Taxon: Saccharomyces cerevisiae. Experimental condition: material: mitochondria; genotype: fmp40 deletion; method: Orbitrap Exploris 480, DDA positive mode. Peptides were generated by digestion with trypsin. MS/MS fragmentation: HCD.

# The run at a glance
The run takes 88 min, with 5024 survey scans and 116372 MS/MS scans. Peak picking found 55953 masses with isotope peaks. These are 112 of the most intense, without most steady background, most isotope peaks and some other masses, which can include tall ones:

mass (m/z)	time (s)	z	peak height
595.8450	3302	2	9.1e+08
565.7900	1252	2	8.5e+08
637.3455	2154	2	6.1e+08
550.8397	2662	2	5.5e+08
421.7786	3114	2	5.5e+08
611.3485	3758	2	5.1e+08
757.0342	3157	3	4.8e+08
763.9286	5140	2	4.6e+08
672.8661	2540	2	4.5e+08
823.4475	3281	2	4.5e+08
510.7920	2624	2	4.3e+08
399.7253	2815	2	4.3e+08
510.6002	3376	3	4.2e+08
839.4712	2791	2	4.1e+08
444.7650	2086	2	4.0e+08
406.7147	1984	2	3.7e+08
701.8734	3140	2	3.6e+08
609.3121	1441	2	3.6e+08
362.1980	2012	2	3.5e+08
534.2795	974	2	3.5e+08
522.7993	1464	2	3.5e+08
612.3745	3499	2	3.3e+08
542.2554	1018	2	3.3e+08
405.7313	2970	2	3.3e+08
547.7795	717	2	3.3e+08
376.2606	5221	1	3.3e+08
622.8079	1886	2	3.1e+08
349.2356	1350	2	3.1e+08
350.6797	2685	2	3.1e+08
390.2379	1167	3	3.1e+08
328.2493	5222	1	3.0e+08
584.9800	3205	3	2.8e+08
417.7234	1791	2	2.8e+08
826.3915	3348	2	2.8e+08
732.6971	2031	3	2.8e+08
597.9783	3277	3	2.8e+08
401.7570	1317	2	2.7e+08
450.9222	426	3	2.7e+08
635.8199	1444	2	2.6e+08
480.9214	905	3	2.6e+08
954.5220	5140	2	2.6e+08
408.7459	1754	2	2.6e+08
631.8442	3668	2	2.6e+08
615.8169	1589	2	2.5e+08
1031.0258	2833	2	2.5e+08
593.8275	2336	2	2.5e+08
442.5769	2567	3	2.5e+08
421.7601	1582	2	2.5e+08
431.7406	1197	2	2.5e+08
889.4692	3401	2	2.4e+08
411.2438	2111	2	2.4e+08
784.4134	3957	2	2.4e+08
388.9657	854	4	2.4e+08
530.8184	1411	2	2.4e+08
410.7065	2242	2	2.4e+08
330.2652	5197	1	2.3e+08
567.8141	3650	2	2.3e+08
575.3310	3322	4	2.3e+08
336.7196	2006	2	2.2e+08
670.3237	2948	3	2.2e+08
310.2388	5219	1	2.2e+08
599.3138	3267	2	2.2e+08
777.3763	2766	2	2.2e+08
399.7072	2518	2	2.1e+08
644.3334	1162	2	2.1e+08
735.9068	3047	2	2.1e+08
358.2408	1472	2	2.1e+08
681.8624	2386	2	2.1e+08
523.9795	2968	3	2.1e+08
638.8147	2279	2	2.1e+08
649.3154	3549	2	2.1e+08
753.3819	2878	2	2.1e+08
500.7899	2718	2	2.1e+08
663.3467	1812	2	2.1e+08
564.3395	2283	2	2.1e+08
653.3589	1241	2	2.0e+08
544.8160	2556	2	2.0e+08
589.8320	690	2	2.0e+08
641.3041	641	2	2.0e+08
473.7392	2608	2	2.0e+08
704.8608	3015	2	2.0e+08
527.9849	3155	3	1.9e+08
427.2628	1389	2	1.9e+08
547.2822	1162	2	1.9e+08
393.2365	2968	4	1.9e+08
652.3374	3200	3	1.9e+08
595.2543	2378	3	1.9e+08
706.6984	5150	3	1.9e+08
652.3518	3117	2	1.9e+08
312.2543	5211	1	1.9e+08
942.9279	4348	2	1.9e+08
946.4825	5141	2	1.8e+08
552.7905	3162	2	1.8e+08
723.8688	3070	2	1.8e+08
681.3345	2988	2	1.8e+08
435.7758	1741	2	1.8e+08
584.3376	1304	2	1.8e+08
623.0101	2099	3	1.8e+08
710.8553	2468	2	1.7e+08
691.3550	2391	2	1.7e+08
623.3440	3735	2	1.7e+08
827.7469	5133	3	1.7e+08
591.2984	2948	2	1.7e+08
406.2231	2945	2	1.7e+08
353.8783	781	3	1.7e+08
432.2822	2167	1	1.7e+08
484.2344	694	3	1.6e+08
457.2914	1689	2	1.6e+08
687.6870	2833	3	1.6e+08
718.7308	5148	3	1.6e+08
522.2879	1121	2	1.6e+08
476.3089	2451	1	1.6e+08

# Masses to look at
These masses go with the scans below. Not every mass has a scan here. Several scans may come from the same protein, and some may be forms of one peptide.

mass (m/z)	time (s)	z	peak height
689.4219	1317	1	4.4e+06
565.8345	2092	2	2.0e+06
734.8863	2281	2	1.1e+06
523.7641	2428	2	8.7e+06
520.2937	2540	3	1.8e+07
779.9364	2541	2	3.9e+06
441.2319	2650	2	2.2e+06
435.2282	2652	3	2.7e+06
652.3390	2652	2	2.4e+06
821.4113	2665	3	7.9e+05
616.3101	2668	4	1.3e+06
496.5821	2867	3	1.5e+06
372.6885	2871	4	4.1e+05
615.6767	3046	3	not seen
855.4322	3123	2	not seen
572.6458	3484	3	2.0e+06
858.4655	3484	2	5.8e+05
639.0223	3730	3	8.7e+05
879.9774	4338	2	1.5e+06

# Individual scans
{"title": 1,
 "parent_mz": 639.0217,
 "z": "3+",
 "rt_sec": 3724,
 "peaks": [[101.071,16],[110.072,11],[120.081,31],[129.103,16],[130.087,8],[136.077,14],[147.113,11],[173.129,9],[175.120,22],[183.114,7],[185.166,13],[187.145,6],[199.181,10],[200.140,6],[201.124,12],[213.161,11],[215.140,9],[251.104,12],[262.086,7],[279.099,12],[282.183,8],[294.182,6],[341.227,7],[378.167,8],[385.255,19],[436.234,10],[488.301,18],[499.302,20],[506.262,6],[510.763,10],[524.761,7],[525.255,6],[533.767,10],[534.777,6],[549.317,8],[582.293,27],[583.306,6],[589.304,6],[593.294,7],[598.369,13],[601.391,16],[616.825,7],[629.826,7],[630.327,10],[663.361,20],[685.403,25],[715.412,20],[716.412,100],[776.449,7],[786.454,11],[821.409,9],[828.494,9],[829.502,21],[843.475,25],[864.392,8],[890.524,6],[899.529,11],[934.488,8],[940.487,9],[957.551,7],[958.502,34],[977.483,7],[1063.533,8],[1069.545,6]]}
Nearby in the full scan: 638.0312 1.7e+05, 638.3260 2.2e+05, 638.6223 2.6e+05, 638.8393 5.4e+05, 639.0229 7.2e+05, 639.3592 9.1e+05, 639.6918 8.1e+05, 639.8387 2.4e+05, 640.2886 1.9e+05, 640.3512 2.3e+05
Top hit: RIAFLDLQDGTSVNPLR
How sure: 99%
Annotated peaks:
Q immonium	101.071
F immonium	120.081
y(1)	175.120
b(3)	341.227
y(3)	385.255
b(4)	488.301
y(4)	499.302
y(10)-H2O(2+)	534.777
y(5)	598.369
b(5)	601.391
y(6)	685.403
b(6)	716.412
y(7)	786.454
b(7)	829.502
y(8)	843.475
y(9)-H2O	940.487
b(8)	957.551
y(9)	958.502
y(10)-NH3	1069.545
Probably co-isolated: VLELLDSPDFK (2+, m/z 638.35): y(1) 147.113, b(2) 213.161, y(2) 294.182, y(4) 506.262, y(5) 593.294, y(7) 821.409, y(8) 934.488, y(9) 1063.533

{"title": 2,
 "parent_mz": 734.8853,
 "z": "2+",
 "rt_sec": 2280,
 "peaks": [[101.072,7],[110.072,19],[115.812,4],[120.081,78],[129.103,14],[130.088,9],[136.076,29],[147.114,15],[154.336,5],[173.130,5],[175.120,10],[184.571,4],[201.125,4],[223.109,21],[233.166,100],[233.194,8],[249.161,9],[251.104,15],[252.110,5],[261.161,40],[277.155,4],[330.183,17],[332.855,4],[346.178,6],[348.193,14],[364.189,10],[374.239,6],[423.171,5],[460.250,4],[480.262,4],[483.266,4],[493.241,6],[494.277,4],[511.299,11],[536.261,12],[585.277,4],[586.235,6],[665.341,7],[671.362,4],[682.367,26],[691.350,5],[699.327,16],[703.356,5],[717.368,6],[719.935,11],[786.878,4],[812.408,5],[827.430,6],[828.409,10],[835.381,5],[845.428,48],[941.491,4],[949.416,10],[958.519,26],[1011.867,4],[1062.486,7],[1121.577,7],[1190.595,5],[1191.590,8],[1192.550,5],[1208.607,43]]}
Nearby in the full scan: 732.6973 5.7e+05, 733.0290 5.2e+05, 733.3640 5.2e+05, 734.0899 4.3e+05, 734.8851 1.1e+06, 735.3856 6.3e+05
Top hit: FISYLYGNHNIK
How sure: 99%
Annotated peaks:
H immonium	110.072
F immonium	120.081
y(1)-H2O	129.103
y(1)-NH3	130.088
Y immonium	136.076
y(1)	147.114
internal IS-CO	173.130
internal IS	201.125
internal SY-CO	223.109
a(2)	233.166
internal YL-CO	249.161
internal SY	251.104
internal NH	252.110
b(2)	261.161
internal YL	277.155
b(3)-H2O	330.183
internal ISY-H2O	346.178
b(3)	348.193
internal ISY	364.189
y(3)	374.239
b(4)-H2O	493.241
y(4)-NH3	494.277
y(4)	511.299
y(6)-NH3	665.341
y(6)	682.367
y(7)-NH3	828.409
y(7)	845.428
y(8)-NH3	941.491
y(8)	958.519
y(9)	1121.577
y(10)-H2O	1190.595
y(10)-NH3	1191.590
b(10)-NH3	1192.550
y(10)	1208.607

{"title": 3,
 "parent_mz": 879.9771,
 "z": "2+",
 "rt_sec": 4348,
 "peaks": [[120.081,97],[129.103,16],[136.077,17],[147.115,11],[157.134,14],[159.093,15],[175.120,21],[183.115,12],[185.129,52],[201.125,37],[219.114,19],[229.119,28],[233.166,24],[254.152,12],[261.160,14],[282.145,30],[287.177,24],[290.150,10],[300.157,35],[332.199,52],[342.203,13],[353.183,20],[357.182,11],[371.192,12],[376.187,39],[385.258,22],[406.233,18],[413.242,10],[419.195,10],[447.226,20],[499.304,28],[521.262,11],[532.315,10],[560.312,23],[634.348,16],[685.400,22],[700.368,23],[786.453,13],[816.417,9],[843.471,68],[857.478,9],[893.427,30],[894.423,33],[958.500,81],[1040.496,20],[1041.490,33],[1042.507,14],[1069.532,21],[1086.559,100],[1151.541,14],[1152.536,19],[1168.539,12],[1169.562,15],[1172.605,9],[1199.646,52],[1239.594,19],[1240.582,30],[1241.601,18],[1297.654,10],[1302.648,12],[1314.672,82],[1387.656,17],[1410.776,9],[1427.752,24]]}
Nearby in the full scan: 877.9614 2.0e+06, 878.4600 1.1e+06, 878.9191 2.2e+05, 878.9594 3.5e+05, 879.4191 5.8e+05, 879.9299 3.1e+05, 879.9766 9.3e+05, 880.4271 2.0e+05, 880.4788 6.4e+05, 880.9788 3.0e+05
Compared with scan 1, this peptide measures about 156.10 Da lighter. The peaks in common include that scan's y(1), y(3), y(4), y(6), y(7), y(8) and y(9). Moved by the same mass: that scan's b(3) to 185.129 (b(2) here), b(4) to 332.199 (b(3) here), b(6) to 560.312 (b(5) here).
Top hit: IAFLDLQDGTSVNPLR
How sure: 99%
Annotated peaks:
F immonium	120.081
a(2)	157.134
y(1)	175.120
b(2)	185.129
internal LD-CO	201.125
internal AF	219.114
internal LD	229.119
internal FL-CO	233.166
internal FL	261.160
b(3)	332.199
internal LDL	342.203
internal DLQ	357.182
internal FLD	376.187
y(3)	385.258
internal AFLD	447.226
y(4)	499.304
a(5)	532.315
b(5)	560.312
y(6)	685.400
y(7)	786.453
y(8)	843.471
y(9)	958.500
y(10)-NH3	1069.532
y(10)	1086.559
y(11)	1199.646
y(12)-NH3	1297.654
y(12)	1314.672
y(13)	1427.752

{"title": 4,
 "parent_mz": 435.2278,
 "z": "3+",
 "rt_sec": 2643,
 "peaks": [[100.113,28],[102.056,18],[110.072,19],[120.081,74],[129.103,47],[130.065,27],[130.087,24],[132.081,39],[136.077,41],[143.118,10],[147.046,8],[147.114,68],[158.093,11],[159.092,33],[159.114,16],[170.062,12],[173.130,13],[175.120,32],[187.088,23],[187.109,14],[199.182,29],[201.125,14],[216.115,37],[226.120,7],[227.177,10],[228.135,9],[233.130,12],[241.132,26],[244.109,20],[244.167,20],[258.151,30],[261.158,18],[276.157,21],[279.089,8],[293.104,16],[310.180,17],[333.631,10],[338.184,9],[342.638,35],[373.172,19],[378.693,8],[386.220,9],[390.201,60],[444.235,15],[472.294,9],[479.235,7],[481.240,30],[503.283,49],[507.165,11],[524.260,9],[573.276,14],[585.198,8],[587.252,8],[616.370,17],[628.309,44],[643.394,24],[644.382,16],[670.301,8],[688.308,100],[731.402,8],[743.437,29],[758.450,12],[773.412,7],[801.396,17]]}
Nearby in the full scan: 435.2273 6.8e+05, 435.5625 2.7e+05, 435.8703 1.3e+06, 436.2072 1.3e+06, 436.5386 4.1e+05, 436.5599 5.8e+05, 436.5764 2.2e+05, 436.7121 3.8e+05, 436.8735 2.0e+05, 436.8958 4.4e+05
Top hit: TRWEDLINEK
How sure: 99%
Annotated peaks:
E immonium	102.056
y(1)-H2O	129.103
y(1)-NH3	130.087
y(1)	147.114
W immonium	159.092
y(3)-NH3(2+)	187.088
b(2)-NH3	241.132
b(2)	258.151
y(2)	276.157
y(3)-NH3	373.172
y(3)	390.201
b(3)	444.235
y(4)	503.283
b(4)	573.276
y(5)	616.370
b(5)-H2O	670.301
b(5)	688.308
y(6)	731.402
b(6)	801.396

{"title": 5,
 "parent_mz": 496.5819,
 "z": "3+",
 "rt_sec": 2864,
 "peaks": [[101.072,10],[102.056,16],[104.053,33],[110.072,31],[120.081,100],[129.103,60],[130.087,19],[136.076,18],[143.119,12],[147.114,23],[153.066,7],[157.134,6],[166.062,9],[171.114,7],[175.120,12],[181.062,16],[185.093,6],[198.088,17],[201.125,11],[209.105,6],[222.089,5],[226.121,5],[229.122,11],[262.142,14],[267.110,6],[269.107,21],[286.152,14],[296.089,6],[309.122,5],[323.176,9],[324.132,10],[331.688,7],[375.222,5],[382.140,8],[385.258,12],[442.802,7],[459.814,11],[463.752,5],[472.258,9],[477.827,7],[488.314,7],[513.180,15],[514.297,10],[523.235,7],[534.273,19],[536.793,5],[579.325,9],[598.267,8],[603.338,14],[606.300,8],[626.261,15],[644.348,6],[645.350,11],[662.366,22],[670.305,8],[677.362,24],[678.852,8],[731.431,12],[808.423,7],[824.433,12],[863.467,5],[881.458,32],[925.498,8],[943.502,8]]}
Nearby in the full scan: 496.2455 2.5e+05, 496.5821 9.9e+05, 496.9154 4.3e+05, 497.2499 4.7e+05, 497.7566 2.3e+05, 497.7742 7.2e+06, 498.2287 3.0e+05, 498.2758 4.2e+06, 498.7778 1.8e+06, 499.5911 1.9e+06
Top hit: MHEDIMKDLLDK
How sure: 99%
Annotated peaks:
E immonium	102.056
M immonium	104.053
H immonium	110.072
y(1)-H2O	129.103
y(1)-NH3	130.087
y(1)	147.114
y(2)	262.142
b(2)	269.107
y(3)	375.222
internal HED	382.140
y(4)	488.314
b(4)	513.180
y(9)-H2O(2+)	536.793
a(5)	598.267
y(5)	603.338
b(5)	626.261
y(11)(2+)	678.852
y(6)	731.431

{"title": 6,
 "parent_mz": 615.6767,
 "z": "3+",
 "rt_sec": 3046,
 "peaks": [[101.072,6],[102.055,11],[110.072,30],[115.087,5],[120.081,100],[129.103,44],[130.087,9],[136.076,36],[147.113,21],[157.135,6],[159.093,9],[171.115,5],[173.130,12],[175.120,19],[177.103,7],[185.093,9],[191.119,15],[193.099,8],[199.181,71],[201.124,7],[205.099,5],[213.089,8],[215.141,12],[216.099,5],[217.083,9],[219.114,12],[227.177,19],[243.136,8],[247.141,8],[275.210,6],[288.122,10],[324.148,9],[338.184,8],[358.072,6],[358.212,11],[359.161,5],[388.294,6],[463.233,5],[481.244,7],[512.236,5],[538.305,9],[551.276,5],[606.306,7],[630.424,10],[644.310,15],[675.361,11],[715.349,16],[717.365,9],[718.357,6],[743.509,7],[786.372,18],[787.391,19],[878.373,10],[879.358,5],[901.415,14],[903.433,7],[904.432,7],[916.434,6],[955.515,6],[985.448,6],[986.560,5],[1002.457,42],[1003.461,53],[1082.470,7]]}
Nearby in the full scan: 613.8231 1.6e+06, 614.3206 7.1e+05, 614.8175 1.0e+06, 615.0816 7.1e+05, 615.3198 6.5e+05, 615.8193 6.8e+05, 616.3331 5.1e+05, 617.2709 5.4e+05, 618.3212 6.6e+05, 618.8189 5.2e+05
Top hit: WHNITYTNAIEILKK with an M+1 precursor
How sure: 95%
Annotated peaks:
E immonium	102.055
H immonium	110.072
y(1)-H2O	129.103
y(1)-NH3	130.087
Y immonium	136.076
y(1)	147.113
W immonium	159.093
y(2)	275.210
b(2)	324.148
y(3)	388.294
b(4)	551.276
y(5)	630.424
y(6)	743.509
b(7)	916.434

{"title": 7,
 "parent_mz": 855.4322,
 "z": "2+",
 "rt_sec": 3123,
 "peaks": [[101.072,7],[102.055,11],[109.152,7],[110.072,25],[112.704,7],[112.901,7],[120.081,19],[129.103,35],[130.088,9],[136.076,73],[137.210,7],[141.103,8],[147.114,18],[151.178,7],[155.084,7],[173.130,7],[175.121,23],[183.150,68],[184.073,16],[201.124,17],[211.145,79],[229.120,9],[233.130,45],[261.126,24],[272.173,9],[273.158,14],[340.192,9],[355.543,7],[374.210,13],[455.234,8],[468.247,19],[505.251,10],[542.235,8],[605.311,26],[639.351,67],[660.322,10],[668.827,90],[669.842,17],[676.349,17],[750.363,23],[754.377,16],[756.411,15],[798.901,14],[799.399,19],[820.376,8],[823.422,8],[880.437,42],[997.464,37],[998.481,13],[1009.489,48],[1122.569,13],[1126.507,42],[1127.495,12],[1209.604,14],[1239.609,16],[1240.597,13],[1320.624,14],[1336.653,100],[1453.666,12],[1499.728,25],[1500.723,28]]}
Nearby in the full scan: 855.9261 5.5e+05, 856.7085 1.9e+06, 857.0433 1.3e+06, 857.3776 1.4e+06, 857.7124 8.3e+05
Top hit: unknown

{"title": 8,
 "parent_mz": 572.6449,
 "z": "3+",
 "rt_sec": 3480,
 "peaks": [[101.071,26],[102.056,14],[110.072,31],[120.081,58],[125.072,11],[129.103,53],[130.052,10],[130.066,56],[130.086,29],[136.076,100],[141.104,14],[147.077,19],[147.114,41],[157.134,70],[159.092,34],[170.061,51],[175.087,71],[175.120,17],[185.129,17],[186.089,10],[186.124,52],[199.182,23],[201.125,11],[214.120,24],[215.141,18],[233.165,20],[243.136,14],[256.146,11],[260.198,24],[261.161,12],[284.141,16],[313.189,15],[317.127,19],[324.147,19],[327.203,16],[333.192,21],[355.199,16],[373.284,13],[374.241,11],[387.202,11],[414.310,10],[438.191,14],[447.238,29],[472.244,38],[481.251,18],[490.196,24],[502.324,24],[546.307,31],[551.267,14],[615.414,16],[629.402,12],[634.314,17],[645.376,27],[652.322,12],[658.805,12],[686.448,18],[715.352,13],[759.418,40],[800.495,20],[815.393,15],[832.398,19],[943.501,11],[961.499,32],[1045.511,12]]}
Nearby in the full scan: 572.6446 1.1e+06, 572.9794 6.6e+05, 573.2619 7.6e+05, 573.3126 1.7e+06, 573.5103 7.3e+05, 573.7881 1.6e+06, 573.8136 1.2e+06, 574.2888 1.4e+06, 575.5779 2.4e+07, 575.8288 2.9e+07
Top hit: WHNITYTNAIEILK
How sure: 99%
Annotated peaks:
E immonium	102.056
H immonium	110.072
y(1)-H2O	129.103
y(1)-NH3	130.086
Y immonium	136.076
y(1)	147.114
W immonium	159.092
y(2)	260.198
b(2)	324.147
y(3)	373.284
b(3)	438.191
y(4)	502.324
b(4)	551.267
y(5)	615.414
b(5)-H2O	634.314
b(5)	652.322
y(6)	686.448
y(7)	800.495
b(6)	815.393

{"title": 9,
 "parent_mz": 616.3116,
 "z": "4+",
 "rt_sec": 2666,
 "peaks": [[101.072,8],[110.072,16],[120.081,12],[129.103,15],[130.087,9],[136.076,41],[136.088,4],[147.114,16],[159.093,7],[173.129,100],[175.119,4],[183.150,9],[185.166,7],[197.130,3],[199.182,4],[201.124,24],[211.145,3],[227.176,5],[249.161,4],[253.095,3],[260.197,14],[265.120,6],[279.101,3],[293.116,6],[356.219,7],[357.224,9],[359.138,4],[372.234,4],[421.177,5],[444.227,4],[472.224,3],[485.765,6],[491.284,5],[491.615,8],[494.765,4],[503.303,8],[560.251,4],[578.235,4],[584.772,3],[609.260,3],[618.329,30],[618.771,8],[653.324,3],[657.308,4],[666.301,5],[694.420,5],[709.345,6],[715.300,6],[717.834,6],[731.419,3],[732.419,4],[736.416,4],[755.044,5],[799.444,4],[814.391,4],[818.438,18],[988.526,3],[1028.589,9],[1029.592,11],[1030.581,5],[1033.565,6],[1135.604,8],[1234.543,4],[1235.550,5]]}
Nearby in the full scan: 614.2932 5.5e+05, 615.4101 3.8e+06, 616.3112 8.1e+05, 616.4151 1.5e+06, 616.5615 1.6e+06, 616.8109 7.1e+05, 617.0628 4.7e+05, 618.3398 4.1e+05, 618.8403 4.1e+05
Top hit: SLYEQVHHTSHDPISIN(deam)GWIK
How sure: 90%
Annotated peaks:
Q immonium	101.072
H immonium	110.072
y(1)-H2O	129.103
y(1)-NH3	130.087
Y immonium	136.076
y(1)	147.114
W immonium	159.093
a(2)	173.129
internal PI-CO	183.150
b(2)	201.124
internal PI	211.145
internal HD	253.095
y(2)	260.197
internal YE-CO	265.120
internal YE	293.116
internal N(deam)GW	359.138
internal YEQ	421.177
internal IN(deam)GW	472.224
y(4)	503.303
y(5)	618.329
b(12)(2+)	717.834
y(6)	731.419
b(14)-NH3(2+)	814.391
y(7)	818.438
y(9)	1028.589
y(9)+i	1029.592

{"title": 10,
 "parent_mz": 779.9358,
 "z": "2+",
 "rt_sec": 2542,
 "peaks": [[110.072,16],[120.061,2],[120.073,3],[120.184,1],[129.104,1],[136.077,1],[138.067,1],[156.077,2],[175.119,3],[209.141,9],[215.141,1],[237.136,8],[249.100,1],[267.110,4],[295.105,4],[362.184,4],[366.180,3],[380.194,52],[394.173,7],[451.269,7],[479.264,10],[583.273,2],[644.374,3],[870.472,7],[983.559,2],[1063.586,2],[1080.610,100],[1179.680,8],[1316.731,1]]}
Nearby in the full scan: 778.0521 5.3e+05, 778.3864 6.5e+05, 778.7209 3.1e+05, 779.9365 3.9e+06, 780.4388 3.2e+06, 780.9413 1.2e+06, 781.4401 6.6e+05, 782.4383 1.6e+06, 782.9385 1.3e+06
Top hit: IEHVPLPENEIIR
How sure: 99%
Annotated peaks:
H immonium	110.072
y(1)	175.119
internal HV-CO	209.141
a(2)	215.141
internal HV	237.136
internal EH-H2O	249.100
internal EH	267.110
b(3)-H2O	362.184
internal EHV	366.180
b(3)	380.194
a(4)	451.269
b(4)	479.264
internal PENEI	583.273
y(5)	644.374
y(7)	870.472
y(8)	983.559
y(9)-NH3	1063.586
y(9)	1080.610
y(10)	1179.680
y(11)	1316.731

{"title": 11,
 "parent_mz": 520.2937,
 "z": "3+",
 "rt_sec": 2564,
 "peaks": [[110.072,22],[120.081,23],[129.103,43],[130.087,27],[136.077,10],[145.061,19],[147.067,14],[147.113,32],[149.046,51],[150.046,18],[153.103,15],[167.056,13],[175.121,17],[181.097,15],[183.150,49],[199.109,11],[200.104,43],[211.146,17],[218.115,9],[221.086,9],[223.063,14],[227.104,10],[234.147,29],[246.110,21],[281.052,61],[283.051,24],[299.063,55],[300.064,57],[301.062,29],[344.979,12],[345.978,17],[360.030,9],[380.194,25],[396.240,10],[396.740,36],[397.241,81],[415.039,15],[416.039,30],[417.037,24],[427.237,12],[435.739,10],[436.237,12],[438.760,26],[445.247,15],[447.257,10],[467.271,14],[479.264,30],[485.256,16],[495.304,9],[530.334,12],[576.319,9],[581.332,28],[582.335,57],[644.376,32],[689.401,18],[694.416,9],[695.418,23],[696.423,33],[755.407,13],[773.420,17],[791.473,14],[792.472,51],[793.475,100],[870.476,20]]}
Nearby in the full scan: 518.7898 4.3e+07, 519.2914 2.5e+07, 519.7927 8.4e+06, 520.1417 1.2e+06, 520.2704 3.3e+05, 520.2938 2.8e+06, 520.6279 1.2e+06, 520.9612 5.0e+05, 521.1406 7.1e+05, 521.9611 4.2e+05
The same neutral mass as scan 10, in a different charge state and at about the same time. Shared peaks include scan 10's b(3), b(4), y(1), y(5) and y(7).
Top hit: IEHVPLPENEIIR
How sure: 99%
Annotated peaks:
H immonium	110.072
y(1)	175.121
b(3)	380.194
y(7)(2+)	435.739
b(4)	479.264
y(4)	530.334
b(5)	576.319
y(10)-H2O(2+)	581.332
y(5)	644.376
b(6)	689.401
y(6)-H2O	755.407
y(6)	773.420
y(7)	870.476

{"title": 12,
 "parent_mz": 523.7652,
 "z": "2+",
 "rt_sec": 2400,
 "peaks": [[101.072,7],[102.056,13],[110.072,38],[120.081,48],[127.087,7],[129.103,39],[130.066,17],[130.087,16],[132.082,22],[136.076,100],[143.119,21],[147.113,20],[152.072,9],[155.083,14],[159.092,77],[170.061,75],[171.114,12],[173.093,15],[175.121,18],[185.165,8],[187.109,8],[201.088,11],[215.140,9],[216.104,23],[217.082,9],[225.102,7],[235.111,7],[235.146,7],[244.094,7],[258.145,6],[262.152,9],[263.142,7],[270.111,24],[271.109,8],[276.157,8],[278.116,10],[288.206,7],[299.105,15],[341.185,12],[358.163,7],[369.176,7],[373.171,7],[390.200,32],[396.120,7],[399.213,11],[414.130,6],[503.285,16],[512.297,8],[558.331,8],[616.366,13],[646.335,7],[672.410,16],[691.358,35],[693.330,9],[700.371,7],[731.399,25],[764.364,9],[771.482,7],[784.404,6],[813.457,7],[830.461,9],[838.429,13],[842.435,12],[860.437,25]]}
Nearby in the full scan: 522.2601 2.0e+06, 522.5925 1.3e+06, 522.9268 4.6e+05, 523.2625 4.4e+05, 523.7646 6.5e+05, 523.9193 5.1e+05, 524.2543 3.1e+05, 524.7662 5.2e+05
Against scan 4, this peptide measures about 257.15 Da lighter. Shared peaks include scan 4's y(1), y(2), y(3), y(4), y(5) and y(6).
Top hit: WEDLINEK
How sure: 99%
Annotated peaks:
E immonium	102.056
y(1)-H2O	129.103
y(1)-NH3	130.087
y(1)	147.113
W immonium	159.092
y(2)-H2O	258.145
y(2)	276.157
internal EDL	358.163
y(3)-NH3	373.171
y(3)	390.200
y(4)	503.285
y(5)	616.366
y(6)	731.399
y(7)-H2O	842.435
y(7)	860.437

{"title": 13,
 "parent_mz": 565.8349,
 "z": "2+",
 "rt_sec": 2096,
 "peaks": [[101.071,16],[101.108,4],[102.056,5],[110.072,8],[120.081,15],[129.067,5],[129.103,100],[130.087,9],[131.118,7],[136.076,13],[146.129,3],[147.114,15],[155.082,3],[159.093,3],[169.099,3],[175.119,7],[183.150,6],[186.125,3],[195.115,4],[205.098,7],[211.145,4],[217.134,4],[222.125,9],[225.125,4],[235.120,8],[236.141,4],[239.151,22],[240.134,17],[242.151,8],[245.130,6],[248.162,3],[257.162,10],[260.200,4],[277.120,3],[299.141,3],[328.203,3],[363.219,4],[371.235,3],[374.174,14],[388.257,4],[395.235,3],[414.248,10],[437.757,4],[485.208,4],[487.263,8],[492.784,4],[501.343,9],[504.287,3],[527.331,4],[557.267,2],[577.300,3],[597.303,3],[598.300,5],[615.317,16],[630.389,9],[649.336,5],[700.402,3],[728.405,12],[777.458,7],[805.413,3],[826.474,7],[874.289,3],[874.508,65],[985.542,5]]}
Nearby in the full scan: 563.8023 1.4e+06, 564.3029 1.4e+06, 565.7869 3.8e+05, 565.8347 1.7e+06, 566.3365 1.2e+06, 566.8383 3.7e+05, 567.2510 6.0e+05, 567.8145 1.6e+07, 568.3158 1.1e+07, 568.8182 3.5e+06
Top hit: KQPFELQIK
How sure: 99%
Annotated peaks:
Q immonium	101.071
a(1)	101.108
E immonium	102.056
F immonium	120.081
y(1)-H2O	129.103
y(1)-NH3	130.087
y(1)	147.114
b(2)-H2O	239.151
b(2)-NH3	240.134
b(2)	257.162
y(2)	260.200
y(3)-NH3	371.235
internal PFE	374.174
y(3)	388.257
y(7)(2+)	437.757
b(8)(2+)	492.784
y(4)	501.343
internal PFELQ	615.317
y(5)	630.389
internal PFELQI	728.405
y(6)	777.458
y(7)	874.508
y(8)-NH3	985.542

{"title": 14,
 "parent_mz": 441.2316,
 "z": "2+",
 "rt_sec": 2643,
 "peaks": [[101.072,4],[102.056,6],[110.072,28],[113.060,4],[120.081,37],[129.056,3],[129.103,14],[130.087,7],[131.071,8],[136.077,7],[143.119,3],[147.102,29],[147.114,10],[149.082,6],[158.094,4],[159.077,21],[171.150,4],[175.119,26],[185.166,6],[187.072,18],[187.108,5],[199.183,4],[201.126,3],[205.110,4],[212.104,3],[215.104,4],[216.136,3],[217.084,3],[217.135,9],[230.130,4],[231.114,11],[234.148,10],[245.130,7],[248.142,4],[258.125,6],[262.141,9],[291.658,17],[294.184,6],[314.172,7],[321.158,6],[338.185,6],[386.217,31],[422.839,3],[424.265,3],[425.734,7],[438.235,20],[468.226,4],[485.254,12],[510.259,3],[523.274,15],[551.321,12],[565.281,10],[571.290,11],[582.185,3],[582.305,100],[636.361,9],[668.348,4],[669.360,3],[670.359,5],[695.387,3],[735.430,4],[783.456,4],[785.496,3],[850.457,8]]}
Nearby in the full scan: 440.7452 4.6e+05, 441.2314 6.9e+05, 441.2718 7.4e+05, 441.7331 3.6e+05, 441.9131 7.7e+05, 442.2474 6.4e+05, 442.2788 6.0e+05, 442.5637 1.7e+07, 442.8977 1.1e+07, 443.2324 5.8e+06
Top hit: DAIPFYR
How sure: 99%
Annotated peaks:
F immonium	120.081
Y immonium	136.077
y(1)-NH3	158.094
a(2)	159.077
y(1)	175.119
b(2)	187.072
internal PF-CO	217.135
internal PF	245.130
y(4)(2+)	291.658
y(2)-NH3	321.158
y(2)	338.185
y(3)-NH3	468.226
y(3)	485.254
y(4)-NH3	565.281
y(4)	582.305
y(5)	695.387

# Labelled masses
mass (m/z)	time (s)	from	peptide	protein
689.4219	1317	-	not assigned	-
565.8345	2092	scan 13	KQPFELQIK	SLM5
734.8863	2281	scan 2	FISYLYGNHNIK	SLM5
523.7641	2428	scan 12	WEDLINEK	SLM5
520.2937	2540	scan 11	IEHVPLPENEIIR	MRP49
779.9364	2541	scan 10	IEHVPLPENEIIR	MRP49
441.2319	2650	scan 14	DAIPFYR	SLM5
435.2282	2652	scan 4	TRWEDLINEK	SLM5
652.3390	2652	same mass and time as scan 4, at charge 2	TRWEDLINEK	SLM5
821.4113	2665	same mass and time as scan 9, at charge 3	SLYEQVHHTSHDPISIN(deam)GWIK	SLM5
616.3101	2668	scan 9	SLYEQVHHTSHDPISIN(deam)GWIK	SLM5
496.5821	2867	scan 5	MHEDIMKDLLDK	MRP49
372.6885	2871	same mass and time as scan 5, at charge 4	MHEDIMKDLLDK	MRP49
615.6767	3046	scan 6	WHNITYTNAIEILKK with an M+1 precursor	SLM5
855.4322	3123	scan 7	not assigned	-
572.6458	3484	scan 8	WHNITYTNAIEILK	SLM5
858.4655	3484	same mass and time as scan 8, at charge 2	WHNITYTNAIEILK	SLM5
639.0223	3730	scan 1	RIAFLDLQDGTSVNPLR	SLM5
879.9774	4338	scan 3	IAFLDLQDGTSVNPLR	SLM5

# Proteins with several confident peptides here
- Scans 1, 2, 3, 4, 6, 8, 9, 12, 13 and 14: 10 peptides of Asparagine--tRNA ligase, mitochondrial (SLM5, P25345). These scans cover residues 21-41, 48-64, 101-109, 318-342 and 466-484 of its 492 residues.
- Scans 5, 10 and 11: 2 peptides of Large ribosomal subunit protein mL61 (MRP49, P32388). These scans cover residues 105-129 of its 137 residues.